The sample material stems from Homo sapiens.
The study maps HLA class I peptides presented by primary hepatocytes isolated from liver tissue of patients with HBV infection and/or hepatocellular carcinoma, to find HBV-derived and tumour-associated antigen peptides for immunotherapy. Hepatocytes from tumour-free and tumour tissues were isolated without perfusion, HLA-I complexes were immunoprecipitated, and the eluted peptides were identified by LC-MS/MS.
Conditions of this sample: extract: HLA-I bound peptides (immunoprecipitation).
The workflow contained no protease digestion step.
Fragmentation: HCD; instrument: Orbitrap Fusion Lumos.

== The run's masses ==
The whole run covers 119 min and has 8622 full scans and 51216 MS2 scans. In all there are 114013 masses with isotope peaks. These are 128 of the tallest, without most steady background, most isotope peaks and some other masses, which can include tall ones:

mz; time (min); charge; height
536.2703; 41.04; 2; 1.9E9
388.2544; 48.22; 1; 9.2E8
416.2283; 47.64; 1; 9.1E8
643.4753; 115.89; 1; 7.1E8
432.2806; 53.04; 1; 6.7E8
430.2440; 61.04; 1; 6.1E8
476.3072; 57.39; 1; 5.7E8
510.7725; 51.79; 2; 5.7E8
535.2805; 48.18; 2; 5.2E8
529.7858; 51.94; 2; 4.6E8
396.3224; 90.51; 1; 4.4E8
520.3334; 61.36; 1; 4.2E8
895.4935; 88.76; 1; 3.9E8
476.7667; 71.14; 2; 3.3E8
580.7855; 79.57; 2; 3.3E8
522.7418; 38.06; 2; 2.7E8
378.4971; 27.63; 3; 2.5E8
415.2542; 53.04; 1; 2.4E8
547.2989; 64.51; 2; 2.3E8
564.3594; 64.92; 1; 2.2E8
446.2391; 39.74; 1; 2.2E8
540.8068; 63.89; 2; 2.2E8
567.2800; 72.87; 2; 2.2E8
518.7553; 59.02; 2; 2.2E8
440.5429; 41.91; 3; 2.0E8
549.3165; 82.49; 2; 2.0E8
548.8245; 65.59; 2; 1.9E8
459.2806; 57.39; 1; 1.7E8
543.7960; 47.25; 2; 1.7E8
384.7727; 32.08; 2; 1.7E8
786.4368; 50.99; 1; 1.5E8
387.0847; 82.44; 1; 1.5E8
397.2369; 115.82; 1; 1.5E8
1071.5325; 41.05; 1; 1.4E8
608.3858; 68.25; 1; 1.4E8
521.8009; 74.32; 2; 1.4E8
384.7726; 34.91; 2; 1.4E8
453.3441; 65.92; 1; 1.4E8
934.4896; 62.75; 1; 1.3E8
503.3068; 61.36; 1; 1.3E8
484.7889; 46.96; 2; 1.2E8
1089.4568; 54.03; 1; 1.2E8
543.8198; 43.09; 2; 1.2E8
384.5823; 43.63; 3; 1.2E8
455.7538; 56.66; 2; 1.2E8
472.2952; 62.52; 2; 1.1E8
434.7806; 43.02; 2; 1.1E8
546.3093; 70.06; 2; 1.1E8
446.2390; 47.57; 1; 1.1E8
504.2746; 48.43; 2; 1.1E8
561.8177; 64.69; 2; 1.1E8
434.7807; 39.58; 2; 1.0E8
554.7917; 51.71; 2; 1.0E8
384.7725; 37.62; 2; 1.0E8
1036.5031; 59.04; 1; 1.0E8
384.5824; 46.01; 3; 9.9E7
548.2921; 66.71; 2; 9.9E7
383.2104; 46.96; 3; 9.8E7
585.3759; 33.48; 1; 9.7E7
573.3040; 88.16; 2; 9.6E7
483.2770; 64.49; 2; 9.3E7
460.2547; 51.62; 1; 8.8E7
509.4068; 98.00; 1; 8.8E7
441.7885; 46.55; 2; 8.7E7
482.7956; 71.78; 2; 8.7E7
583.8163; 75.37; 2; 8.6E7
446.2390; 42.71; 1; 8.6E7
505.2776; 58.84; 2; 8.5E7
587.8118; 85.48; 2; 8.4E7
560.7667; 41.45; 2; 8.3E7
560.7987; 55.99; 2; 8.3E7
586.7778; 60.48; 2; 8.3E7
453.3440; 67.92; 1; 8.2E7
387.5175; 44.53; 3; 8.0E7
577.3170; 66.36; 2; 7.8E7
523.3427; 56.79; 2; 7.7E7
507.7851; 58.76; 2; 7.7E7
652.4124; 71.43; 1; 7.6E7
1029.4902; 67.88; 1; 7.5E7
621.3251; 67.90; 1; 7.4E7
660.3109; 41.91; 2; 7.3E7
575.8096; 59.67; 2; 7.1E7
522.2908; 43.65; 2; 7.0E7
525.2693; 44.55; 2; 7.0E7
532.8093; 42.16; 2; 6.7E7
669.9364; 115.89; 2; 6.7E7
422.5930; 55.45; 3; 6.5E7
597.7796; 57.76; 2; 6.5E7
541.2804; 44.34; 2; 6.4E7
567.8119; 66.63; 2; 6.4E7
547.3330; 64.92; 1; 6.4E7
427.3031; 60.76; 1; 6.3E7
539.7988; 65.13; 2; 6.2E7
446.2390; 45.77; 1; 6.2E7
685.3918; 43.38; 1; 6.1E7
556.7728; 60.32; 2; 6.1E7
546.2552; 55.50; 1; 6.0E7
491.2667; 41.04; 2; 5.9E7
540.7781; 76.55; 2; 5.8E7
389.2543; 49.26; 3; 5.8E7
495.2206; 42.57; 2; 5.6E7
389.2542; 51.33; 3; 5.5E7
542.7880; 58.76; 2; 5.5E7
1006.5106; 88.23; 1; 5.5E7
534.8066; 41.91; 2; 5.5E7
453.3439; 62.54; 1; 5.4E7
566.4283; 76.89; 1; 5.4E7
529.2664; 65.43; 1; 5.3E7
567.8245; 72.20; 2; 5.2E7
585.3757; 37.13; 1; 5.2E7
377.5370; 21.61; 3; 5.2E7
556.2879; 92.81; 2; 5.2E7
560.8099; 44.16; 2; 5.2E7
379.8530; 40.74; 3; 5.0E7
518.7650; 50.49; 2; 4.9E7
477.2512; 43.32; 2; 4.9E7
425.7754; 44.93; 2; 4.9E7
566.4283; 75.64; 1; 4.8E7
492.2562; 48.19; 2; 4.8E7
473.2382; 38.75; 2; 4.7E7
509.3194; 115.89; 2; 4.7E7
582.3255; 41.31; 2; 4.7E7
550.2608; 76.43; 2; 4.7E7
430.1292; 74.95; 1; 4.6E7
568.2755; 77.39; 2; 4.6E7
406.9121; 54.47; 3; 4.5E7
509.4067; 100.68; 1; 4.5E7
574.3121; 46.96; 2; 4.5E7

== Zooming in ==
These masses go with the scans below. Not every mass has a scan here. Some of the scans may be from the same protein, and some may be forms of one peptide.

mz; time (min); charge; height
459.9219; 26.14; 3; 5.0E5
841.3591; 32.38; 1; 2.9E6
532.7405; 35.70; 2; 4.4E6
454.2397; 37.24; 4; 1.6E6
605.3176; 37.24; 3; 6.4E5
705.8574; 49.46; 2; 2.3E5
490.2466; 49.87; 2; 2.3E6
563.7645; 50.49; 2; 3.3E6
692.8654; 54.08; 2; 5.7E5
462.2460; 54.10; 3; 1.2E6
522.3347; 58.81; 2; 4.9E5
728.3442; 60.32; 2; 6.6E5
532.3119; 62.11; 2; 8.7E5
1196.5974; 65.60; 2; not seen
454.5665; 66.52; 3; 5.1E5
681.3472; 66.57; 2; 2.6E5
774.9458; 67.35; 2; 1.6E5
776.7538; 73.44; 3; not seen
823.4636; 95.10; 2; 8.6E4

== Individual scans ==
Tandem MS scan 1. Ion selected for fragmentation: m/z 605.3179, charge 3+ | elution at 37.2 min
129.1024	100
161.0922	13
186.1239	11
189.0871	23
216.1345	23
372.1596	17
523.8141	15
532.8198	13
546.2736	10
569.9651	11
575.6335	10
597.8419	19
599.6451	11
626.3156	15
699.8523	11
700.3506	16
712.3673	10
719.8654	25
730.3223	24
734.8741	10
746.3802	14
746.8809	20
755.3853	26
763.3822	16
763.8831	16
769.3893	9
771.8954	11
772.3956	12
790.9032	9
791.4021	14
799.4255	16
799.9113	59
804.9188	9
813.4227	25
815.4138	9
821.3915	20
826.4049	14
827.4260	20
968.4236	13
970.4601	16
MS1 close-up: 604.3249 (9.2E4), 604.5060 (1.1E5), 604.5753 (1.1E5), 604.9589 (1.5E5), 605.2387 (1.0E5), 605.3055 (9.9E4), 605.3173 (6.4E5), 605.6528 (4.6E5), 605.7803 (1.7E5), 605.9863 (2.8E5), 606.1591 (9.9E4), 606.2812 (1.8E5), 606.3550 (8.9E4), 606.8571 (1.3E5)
Peak assignments: {"161.0922": "y2 +AA", "626.3156": "y11^2", "699.8523": "y12^2 +F", "799.9113": "y14^2 +SL", "216.1345": "b2 +SK", "734.8741": "b12^2", "763.3822": "b13^2 +G", "827.4260": "b14^2 +K", "790.9032": "y14-18^2", "791.4021": "y14-17^2", "599.6451": "p-17^3", "700.3506": "y12^2 isotope", "763.8831": "b13^2 isotope"}
Best hit: SKSLFHYRQYSAGKAA 90%
Protein: Carbamoyl-phosphate synthase [ammonia], mitochondrial (CPS1, P31327)

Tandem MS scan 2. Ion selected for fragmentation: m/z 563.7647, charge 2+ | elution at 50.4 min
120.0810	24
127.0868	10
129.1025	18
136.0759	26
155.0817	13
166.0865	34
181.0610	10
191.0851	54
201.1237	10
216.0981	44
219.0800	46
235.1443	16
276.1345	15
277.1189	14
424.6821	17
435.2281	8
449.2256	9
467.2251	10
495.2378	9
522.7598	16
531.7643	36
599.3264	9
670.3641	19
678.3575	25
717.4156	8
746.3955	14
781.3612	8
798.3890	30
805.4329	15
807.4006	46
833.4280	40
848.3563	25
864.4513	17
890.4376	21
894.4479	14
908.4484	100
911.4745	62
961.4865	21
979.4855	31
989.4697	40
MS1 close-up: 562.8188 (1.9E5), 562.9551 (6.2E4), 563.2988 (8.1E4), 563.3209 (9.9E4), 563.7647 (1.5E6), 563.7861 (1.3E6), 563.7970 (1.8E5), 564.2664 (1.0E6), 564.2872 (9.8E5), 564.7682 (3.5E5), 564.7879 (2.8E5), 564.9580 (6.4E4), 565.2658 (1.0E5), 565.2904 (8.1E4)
Peak assignments: {"166.0865": "y1 +F", "678.3575": "y5", "807.4006": "y6 +E", "908.4484": "y7 +T", "979.4855": "y8 +A", "219.0800": "b2 +M(ox)A", "848.3563": "b7", "424.6821": "b7^2", "890.4376": "y7-18", "155.0817": "b2-64", "191.0851": "a2", "531.7643": "p-64^2", "120.0810": "Imm-F"}
Best hit: M(ox)ATEDRQLF 99%
Protein: Carbamoyl-phosphate synthase [ammonia], mitochondrial (CPS1, P31327)
Likely also present: SQINRAYQF, charge 2, m/z 563.79; its peaks: b2 216.0981, b5 599.3264, b6 670.3641, y6 798.3890, b7 833.4280, y7 911.4745, b8 961.4865

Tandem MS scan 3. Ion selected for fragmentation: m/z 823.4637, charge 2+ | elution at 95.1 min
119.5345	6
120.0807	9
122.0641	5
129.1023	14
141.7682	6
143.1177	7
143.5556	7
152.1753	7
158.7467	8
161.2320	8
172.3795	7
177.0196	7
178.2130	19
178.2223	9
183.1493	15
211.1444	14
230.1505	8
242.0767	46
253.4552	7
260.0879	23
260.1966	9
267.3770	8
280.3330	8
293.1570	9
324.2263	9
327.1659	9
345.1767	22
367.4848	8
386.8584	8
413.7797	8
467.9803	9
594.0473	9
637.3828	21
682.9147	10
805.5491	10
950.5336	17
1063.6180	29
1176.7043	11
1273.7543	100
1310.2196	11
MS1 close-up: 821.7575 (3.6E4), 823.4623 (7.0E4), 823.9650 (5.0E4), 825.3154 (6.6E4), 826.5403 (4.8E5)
Peak assignments: {"260.1966": "y2 +KL", "950.5336": "y8", "1063.6180": "y9 +L", "1176.7043": "y10 +L", "1273.7543": "y11 +P", "637.3828": "y11^2", "260.0879": "b3 +DSG", "242.0767": "b3-18", "183.1493": "internal-IP-28", "211.1444": "internal-IP", "230.1505": "internal-TK", "324.2263": "internal-IPL", "120.0807": "Imm-F"}
Best hit: DSGIPLLTNFQVTKL 90%
Protein: Carbamoyl-phosphate synthase [ammonia], mitochondrial (CPS1, P31327)

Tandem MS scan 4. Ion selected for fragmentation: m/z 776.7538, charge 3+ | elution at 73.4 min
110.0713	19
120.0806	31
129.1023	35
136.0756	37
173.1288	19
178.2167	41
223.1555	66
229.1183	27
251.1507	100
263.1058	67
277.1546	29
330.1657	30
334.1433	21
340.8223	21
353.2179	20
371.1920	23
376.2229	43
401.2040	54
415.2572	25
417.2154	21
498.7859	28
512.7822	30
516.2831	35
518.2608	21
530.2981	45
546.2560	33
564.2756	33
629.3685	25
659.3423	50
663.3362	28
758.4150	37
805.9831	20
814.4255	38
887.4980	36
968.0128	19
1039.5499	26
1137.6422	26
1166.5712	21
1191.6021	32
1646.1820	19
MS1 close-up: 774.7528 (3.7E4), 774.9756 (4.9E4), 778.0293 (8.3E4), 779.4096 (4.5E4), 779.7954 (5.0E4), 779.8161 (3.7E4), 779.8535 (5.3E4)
Peak assignments: {"263.1058": "y2 +PM(ox)", "334.1433": "y3 +A", "1191.6021": "y11", "1039.5499": "y19^2", "251.1507": "b2 +HL", "814.4255": "b7", "512.7822": "b9^2 +PI", "1137.6422": "b10 +I", "223.1555": "a2", "330.1657": "internal-TLD", "546.2560": "internal-PADYV", "564.2756": "internal-PTLDH", "110.0713": "Imm-H", "136.0756": "Imm-Y"}
Best hit: HLPTLDHPIIPADYVAIKAPM(ox) 90%
Protein: Carbamoyl-phosphate synthase [ammonia], mitochondrial (CPS1, P31327)

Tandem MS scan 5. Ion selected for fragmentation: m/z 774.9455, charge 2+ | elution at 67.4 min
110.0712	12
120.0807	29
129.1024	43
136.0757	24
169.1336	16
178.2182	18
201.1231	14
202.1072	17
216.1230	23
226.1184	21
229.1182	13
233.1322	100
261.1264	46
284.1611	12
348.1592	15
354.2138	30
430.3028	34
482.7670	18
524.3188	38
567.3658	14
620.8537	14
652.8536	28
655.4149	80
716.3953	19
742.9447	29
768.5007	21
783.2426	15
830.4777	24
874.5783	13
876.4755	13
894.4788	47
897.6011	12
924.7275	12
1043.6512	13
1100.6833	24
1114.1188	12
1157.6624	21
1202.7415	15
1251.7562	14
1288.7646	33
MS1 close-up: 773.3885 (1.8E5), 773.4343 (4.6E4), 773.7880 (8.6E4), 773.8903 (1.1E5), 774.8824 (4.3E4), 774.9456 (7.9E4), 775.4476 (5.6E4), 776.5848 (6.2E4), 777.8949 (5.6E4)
Peak assignments: {"430.3028": "y4", "655.4149": "y6 +PQ", "768.5007": "y7 +I", "1043.6512": "y9 +FK", "1100.6833": "y10 +G", "1288.7646": "y12 +ST", "261.1264": "b2 +M(ox)L", "348.1592": "b3 +S", "894.4788": "b8", "652.8536": "b12^2", "284.1611": "b3-64", "830.4777": "b8-64", "233.1322": "a2", "742.9447": "p-64^2", "201.1231": "internal-LS", "226.1184": "internal-PQ", "354.2138": "internal-PQK", "524.3188": "internal-PQKGI", "120.0807": "Imm-F"}
Best hit: M(ox)LSTGFKIPQKGIL 99%
Protein: Carbamoyl-phosphate synthase [ammonia], mitochondrial (CPS1, P31327)

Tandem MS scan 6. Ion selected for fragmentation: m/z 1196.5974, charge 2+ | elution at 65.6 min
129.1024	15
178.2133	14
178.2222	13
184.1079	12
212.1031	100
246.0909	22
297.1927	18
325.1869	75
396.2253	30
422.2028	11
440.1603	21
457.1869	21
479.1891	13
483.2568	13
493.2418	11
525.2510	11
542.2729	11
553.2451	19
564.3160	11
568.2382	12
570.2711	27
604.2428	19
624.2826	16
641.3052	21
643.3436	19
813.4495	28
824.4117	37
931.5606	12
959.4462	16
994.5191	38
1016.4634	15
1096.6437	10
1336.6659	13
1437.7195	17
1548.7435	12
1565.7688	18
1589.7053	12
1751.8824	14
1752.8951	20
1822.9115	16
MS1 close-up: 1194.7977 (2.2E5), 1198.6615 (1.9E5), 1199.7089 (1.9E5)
Peak assignments: {"824.4117": "y7", "994.5191": "y9 +GL", "1336.6659": "y12 +NEV", "1437.7195": "y13 +T", "1565.7688": "y14 +Q", "1751.8824": "y16 +SV", "1822.9115": "y17 +A", "246.0909": "b2 +MN", "457.1869": "b4 +PN", "570.2711": "b5 +I", "641.3052": "b6 +A", "1548.7435": "y14-17", "440.1603": "b4-17", "553.2451": "b5-17", "624.2826": "b6-17", "542.2729": "a5", "325.1869": "internal-PNI", "396.2253": "internal-PNIA", "483.2568": "internal-PNIAS", "1752.8951": "y16 isotope"}
Best hit: MNPNIASVQTNEVGLKQADTVY 90%
Protein: Carbamoyl-phosphate synthase [ammonia], mitochondrial (CPS1, P31327)

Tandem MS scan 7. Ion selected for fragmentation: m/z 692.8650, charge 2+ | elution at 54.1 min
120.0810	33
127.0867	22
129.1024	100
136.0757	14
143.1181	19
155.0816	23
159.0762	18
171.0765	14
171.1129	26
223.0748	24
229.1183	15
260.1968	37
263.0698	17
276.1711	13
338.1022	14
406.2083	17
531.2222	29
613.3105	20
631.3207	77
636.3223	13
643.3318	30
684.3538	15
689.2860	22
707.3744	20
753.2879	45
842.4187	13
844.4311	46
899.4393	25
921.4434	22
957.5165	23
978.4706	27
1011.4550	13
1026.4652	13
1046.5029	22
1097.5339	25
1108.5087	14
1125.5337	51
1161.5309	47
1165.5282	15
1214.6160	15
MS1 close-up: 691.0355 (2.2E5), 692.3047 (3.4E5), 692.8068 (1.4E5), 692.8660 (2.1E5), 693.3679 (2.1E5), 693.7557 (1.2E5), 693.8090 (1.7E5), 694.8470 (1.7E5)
Peak assignments: {"260.1968": "y2 +KL", "707.3744": "y6", "844.4311": "y7 +H", "957.5165": "y8 +L", "1214.6160": "y10 +EQ", "643.3318": "y11^2 +A", "171.1129": "b2 +VA", "921.4434": "b8", "978.4706": "b9 +G", "1125.5337": "b10 +F", "1108.5087": "b10-17", "143.1181": "a2", "1097.5339": "a10", "684.3538": "p-17^2", "120.0810": "Imm-F"}
Best hit: VAEQLHNEGFKL 99%
Protein: Carbamoyl-phosphate synthase [ammonia], mitochondrial (CPS1, P31327)

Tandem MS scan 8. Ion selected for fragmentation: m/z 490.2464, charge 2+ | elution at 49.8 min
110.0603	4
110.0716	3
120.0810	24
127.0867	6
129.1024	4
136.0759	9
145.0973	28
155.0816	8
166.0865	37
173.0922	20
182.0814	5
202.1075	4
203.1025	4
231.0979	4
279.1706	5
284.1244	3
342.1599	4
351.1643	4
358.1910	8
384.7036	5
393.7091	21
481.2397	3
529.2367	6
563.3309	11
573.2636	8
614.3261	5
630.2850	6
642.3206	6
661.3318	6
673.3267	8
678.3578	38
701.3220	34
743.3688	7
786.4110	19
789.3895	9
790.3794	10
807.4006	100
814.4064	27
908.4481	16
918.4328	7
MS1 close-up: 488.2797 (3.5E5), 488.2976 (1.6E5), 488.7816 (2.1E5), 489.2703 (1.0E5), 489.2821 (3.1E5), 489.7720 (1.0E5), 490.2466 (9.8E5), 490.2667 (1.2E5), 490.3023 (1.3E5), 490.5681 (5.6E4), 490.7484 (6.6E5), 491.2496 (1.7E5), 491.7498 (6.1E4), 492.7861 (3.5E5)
Relative to scan 2, the neutral mass is about 147.04 Da lighter. Shared peaks include that scan's y1, y5, y6 and y7. Shifted by that mass, divided by the ion's charge: scan 2's b7 to 701.3220 (b6 here), b7^2 to 351.1643 (b6^2 here).
Peak assignments: {"166.0865": "y1 +F", "279.1706": "y2 +L", "563.3309": "y4 +RQ", "678.3578": "y5 +D", "807.4006": "y6 +E", "908.4481": "y7 +T", "173.0922": "b2 +AT", "573.2636": "b5 +EDR", "701.3220": "b6 +Q", "351.1643": "b6^2", "814.4064": "b7 +L", "661.3318": "y5-17", "789.3895": "y6-18", "790.3794": "y6-17", "155.0816": "b2-18", "284.1244": "b3-18", "342.1599": "b6-18^2", "145.0973": "a2", "673.3267": "a6", "786.4110": "a7", "481.2397": "p-18^2", "203.1025": "internal-TE-28", "231.0979": "internal-TE", "529.2367": "internal-EDRQ", "120.0810": "Imm-F"}
Best hit: ATEDRQLF 99%
Protein: Carbamoyl-phosphate synthase [ammonia], mitochondrial (CPS1, P31327)

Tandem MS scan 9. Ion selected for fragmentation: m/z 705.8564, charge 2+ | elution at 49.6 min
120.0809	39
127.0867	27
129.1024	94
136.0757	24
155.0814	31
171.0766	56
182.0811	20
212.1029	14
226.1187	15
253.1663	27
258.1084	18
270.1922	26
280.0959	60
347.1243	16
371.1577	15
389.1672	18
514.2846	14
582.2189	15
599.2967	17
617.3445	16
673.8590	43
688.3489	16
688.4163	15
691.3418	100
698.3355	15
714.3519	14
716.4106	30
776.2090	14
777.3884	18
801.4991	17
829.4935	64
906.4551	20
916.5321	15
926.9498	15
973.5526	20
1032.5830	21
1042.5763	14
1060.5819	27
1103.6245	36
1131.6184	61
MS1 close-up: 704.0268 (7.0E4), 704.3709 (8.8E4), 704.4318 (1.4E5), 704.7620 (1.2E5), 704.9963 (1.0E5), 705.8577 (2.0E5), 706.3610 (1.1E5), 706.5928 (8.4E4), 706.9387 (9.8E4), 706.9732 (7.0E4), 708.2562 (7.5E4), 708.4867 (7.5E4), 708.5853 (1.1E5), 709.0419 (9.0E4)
Peak assignments: {"280.0959": "y2 +M(ox)N", "582.2189": "y6", "270.1922": "b2 +LR", "617.3445": "b5 +PSY", "716.4106": "b6 +V", "829.4935": "b7 +L", "916.5321": "b8 +S", "973.5526": "b9 +G", "1060.5819": "b10 +S", "1131.6184": "b11 +A", "253.1663": "b2-17", "1042.5763": "b10-18", "688.4163": "a6", "801.4991": "a7", "1032.5830": "a10", "1103.6245": "a11", "673.8590": "p-64^2", "136.0757": "Imm-Y"}
Best hit: LRPSYVLSGSAM(ox)N 99%
Protein: Carbamoyl-phosphate synthase [ammonia], mitochondrial (CPS1, P31327)

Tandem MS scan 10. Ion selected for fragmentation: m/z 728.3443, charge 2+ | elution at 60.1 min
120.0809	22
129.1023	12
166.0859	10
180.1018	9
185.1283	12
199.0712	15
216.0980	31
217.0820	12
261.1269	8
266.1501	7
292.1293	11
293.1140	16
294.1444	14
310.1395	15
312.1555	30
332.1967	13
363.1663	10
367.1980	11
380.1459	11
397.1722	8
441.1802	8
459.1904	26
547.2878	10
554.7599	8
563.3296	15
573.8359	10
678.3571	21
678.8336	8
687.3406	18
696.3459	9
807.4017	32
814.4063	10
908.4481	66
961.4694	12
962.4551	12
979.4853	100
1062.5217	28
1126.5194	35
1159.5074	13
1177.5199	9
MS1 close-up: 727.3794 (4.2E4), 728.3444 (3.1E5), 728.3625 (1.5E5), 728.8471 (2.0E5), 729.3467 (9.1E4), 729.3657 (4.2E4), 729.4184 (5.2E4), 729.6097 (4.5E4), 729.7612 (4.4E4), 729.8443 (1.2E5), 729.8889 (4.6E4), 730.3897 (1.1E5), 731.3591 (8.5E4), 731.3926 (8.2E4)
Relative to scan 2, the neutral mass is about 329.16 Da heavier. Shared peaks include scan 2's y1, y5, y6, y7 and y8. Shifted by that mass: scan 2's b7 to 1177.5199 (b10 here).
Peak assignments: {"166.0859": "y1 +F", "563.3296": "y4 +RQL", "678.3571": "y5 +D", "807.4017": "y6 +E", "908.4481": "y7 +T", "979.4853": "y8 +A", "1126.5194": "y9 +M(ox)", "217.0820": "b2 +ES", "1177.5199": "b10", "961.4694": "y8-18", "962.4551": "y8-17", "1062.5217": "y9-64", "554.7599": "y9-18^2", "199.0712": "b2-18", "312.1555": "b3-18", "459.1904": "b4-18", "1159.5074": "b10-18", "696.3459": "p-64^2", "261.1269": "internal-IM(ox)", "120.0809": "Imm-F"}
Best hit: ESIM(ox)ATEDRQLF 99%
Protein: Carbamoyl-phosphate synthase [ammonia], mitochondrial (CPS1, P31327)

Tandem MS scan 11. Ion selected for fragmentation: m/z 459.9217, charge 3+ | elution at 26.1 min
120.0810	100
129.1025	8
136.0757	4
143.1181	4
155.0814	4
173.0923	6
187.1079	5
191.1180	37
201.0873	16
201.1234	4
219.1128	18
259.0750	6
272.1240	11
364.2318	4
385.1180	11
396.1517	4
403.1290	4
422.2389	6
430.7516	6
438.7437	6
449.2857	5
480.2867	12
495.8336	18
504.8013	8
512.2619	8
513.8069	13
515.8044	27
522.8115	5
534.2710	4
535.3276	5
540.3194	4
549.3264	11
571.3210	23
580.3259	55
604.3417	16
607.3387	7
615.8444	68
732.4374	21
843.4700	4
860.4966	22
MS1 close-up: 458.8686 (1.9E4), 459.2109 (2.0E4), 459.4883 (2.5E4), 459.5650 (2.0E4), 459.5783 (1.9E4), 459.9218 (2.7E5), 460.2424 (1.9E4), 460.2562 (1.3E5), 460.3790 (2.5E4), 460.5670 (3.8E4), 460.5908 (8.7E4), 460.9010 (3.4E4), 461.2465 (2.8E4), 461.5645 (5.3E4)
Peak assignments: {"604.3417": "y5", "732.4374": "y6 +K", "860.4966": "y7 +Q", "430.7516": "y7^2", "480.2867": "y8^2 +V", "515.8044": "y9^2 +A", "580.3259": "y10^2 +E", "615.8444": "y11^2 +A", "219.1128": "b2 +FA", "843.4700": "y7-17", "422.2389": "y7-17^2", "571.3210": "y10-18^2", "191.1180": "a2", "173.0923": "internal-AE-28", "201.0873": "internal-AE", "272.1240": "internal-AEA", "120.0810": "Imm-F"}
Best hit: FAEAVQKSRKVD 99%
Protein: Carbamoyl-phosphate synthase [ammonia], mitochondrial (CPS1, P31327)

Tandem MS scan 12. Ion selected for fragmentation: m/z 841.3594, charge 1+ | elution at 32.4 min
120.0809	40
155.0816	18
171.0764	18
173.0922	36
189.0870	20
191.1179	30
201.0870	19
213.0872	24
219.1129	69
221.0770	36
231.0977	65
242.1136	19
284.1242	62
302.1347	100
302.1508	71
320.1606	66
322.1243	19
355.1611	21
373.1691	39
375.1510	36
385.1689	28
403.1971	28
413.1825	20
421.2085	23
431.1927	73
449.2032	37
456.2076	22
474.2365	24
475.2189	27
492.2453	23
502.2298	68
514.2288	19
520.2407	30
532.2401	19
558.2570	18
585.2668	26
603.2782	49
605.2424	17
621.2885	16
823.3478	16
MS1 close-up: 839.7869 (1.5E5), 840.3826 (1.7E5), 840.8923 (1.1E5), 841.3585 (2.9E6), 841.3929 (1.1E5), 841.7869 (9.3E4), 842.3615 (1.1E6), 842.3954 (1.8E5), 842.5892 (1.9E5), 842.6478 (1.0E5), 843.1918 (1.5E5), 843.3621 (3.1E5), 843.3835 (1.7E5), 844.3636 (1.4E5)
Peak assignments: {"221.0770": "y2 +SD", "322.1243": "y3 +T", "219.1129": "b2 +FA", "320.1606": "b3 +T", "449.2032": "b4 +E", "520.2407": "b5 +A", "621.2885": "b6 +T", "375.1510": "y4-18", "605.2424": "y6-18", "431.1927": "b4-18", "502.2298": "b5-18", "603.2782": "b6-18", "191.1179": "a2", "421.2085": "a4", "492.2453": "a5", "823.3478": "p-18", "155.0816": "internal-AT-18", "171.0764": "internal-TS-18", "173.0922": "internal-AT", "189.0870": "internal-TS", "201.0870": "internal-EA", "213.0872": "internal-TE-18", "231.0977": "internal-TE", "284.1242": "internal-ATE-18", "302.1347": "internal-ATE", "373.1691": "internal-ATEA", "120.0809": "Imm-F"}
Best hit: FATEATSD 95%
Protein: Carbamoyl-phosphate synthase [ammonia], mitochondrial (CPS1, P31327)

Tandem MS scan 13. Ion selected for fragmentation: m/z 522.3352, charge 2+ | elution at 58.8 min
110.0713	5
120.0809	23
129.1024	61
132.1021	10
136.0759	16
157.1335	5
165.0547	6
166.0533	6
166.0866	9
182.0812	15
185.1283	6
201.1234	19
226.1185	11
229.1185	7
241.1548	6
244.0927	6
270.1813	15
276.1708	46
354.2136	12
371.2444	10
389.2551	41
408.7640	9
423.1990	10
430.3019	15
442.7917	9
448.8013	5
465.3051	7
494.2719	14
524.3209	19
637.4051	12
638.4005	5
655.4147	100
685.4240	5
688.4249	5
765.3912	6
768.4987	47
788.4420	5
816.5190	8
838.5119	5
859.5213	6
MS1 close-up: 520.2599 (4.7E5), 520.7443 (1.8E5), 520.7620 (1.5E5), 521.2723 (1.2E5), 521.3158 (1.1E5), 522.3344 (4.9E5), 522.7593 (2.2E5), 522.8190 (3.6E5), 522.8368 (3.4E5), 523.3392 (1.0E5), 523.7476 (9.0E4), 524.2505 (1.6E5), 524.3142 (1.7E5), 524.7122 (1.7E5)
Against scan 5, this peptide measures about 505.22 Da lighter. The peaks in common include that scan's y4, y6 and y7. Moved by the same mass: that scan's b8 to 389.2551 (b3 here).
Peak assignments: {"132.1021": "y1 +L", "430.3019": "y4 +KGI", "655.4147": "y6 +PQ", "768.4987": "y7 +I", "448.8013": "y8^2 +K", "276.1708": "b2 +FK", "389.2551": "b3 +I", "371.2444": "b3-18", "226.1185": "internal-PQ", "354.2136": "internal-PQK", "524.3209": "internal-PQKGI", "120.0809": "Imm-F"}
Best hit: FKIPQKGIL 95%
Protein: Carbamoyl-phosphate synthase [ammonia], mitochondrial (CPS1, P31327)

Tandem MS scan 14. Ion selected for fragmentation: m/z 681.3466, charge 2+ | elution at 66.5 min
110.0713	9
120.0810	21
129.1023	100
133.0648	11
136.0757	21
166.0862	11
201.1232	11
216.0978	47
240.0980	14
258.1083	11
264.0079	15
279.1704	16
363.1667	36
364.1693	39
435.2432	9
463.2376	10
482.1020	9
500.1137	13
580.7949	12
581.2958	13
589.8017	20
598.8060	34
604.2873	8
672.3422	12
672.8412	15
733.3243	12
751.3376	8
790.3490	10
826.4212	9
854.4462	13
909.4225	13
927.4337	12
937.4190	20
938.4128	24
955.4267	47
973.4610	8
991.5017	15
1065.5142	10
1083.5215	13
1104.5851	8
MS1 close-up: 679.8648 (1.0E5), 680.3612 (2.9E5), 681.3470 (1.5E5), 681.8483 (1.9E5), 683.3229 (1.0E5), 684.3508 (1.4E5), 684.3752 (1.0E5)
Peak assignments: {"166.0862": "y1 +F", "279.1704": "y2 +L", "854.4462": "y7", "991.5017": "y8 +H", "1104.5851": "y9 +L", "258.1083": "b2 +EQ", "751.3376": "b6", "955.4267": "b8 +GF", "1083.5215": "b9 +K", "598.8060": "b10^2 +L", "240.0980": "b2-18", "604.2873": "b5-18", "733.3243": "b6-18", "790.3490": "b7-18", "937.4190": "b8-18", "1065.5142": "b9-18", "589.8017": "b10-18^2", "927.4337": "a8", "672.3422": "p-18^2", "110.0713": "Imm-H", "120.0810": "Imm-F", "672.8412": "p-18^2 isotope"}
Best hit: EQLHNEGFKLF 99%
Protein: Carbamoyl-phosphate synthase [ammonia], mitochondrial (CPS1, P31327)

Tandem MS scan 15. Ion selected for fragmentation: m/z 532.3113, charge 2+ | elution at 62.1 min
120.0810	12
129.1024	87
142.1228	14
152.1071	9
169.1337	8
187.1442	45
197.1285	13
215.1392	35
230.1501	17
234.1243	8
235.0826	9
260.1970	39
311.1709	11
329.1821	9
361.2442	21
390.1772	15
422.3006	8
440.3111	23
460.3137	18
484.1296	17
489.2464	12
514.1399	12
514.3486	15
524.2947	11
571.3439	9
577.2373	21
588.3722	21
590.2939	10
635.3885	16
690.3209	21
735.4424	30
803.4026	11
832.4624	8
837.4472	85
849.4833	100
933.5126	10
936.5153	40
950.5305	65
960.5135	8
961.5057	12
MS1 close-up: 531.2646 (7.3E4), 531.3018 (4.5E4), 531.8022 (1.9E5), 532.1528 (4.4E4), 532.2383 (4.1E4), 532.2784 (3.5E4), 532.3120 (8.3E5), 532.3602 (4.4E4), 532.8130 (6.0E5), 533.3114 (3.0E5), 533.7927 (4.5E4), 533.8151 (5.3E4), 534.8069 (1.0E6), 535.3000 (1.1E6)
Peak assignments: {"260.1970": "y2 +KL", "361.2442": "y3 +T", "460.3137": "y4 +V", "588.3722": "y5 +Q", "735.4424": "y6 +F", "849.4833": "y7 +N", "950.5305": "y8 +T", "215.1392": "b2 +LT", "329.1821": "b3 +N", "571.3439": "y5-17", "832.4624": "y7-17", "933.5126": "y8-17", "197.1285": "b2-18", "311.1709": "b3-18", "187.1442": "a2", "230.1501": "internal-TK", "390.1772": "internal-NFQ", "489.2464": "internal-NFQV", "120.0810": "Imm-F"}
Best hit: LTNFQVTKL 99%
Protein: Carbamoyl-phosphate synthase [ammonia], mitochondrial (CPS1, P31327)

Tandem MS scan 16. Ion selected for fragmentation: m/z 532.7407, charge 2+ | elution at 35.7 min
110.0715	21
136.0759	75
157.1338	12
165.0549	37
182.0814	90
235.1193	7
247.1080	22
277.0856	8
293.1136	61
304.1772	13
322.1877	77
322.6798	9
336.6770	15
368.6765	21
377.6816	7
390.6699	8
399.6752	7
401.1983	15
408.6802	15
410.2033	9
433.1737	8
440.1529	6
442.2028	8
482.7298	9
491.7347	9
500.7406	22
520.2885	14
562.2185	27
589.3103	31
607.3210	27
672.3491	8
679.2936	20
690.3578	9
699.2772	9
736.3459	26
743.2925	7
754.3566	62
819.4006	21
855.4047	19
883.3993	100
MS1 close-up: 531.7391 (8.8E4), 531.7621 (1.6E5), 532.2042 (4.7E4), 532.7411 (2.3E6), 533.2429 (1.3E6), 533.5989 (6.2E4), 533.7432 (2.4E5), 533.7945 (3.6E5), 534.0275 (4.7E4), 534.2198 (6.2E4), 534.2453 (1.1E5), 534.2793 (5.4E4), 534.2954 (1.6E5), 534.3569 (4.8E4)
Peak assignments: {"182.0814": "y1 +Y", "743.2925": "y6", "322.1877": "b3 +ALH", "520.2885": "b5 +PT", "607.3210": "b6 +S", "754.3566": "b7 +M(ox)", "377.6816": "b7^2", "883.3993": "b8 +E", "442.2028": "b8^2", "293.1136": "y2-18", "440.1529": "y3-18", "679.2936": "y6-64", "304.1772": "b3-18", "589.3103": "b6-18", "690.3578": "b7-64", "736.3459": "b7-18", "368.6765": "b7-18^2", "819.4006": "b8-64", "157.1338": "a2", "855.4047": "a8", "500.7406": "p-64^2", "235.1193": "internal-HP", "277.0856": "internal-M(ox)E", "433.1737": "internal-PTSM(ox)", "562.2185": "internal-PTSM(ox)E", "110.0715": "Imm-H", "136.0759": "Imm-Y"}
Best hit: ALHPTSM(ox)EY 99%
Protein: Carbamoyl-phosphate synthase [ammonia], mitochondrial (CPS1, P31327)

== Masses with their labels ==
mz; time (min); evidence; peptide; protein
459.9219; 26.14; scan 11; FAEAVQKSRKVD; CPS1
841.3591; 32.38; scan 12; FATEATSD; CPS1
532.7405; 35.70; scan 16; ALHPTSM(ox)EY; CPS1
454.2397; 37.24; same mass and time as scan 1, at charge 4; SKSLFHYRQYSAGKAA; CPS1
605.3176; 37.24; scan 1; SKSLFHYRQYSAGKAA; CPS1
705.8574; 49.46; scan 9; LRPSYVLSGSAM(ox)N; CPS1
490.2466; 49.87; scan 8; ATEDRQLF; CPS1
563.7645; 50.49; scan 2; M(ox)ATEDRQLF; CPS1
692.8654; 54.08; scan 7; VAEQLHNEGFKL; CPS1
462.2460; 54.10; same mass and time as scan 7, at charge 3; VAEQLHNEGFKL; CPS1
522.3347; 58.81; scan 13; FKIPQKGIL; CPS1
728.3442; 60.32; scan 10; ESIM(ox)ATEDRQLF; CPS1
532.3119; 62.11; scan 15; LTNFQVTKL; CPS1
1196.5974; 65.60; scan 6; MNPNIASVQTNEVGLKQADTVY; CPS1
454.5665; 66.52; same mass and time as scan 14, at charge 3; EQLHNEGFKLF; CPS1
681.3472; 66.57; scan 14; EQLHNEGFKLF; CPS1
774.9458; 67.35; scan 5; M(ox)LSTGFKIPQKGIL; CPS1
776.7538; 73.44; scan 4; HLPTLDHPIIPADYVAIKAPM(ox); CPS1
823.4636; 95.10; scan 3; DSGIPLLTNFQVTKL; CPS1

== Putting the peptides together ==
- Scans 1, 2, 3, 4, 5, 6, 7, 8, 9, 10, 11, 12, 13, 14, 15 and 16: 16 peptides of Carbamoyl-phosphate synthase [ammonia], mitochondrial (CPS1, P31327). These scans cover residues 462-483, 539-550, 702-710, 1128-1140, 1292-1312, 1350-1363, 1377-1396 and 1458-1500 of its 1500 residues.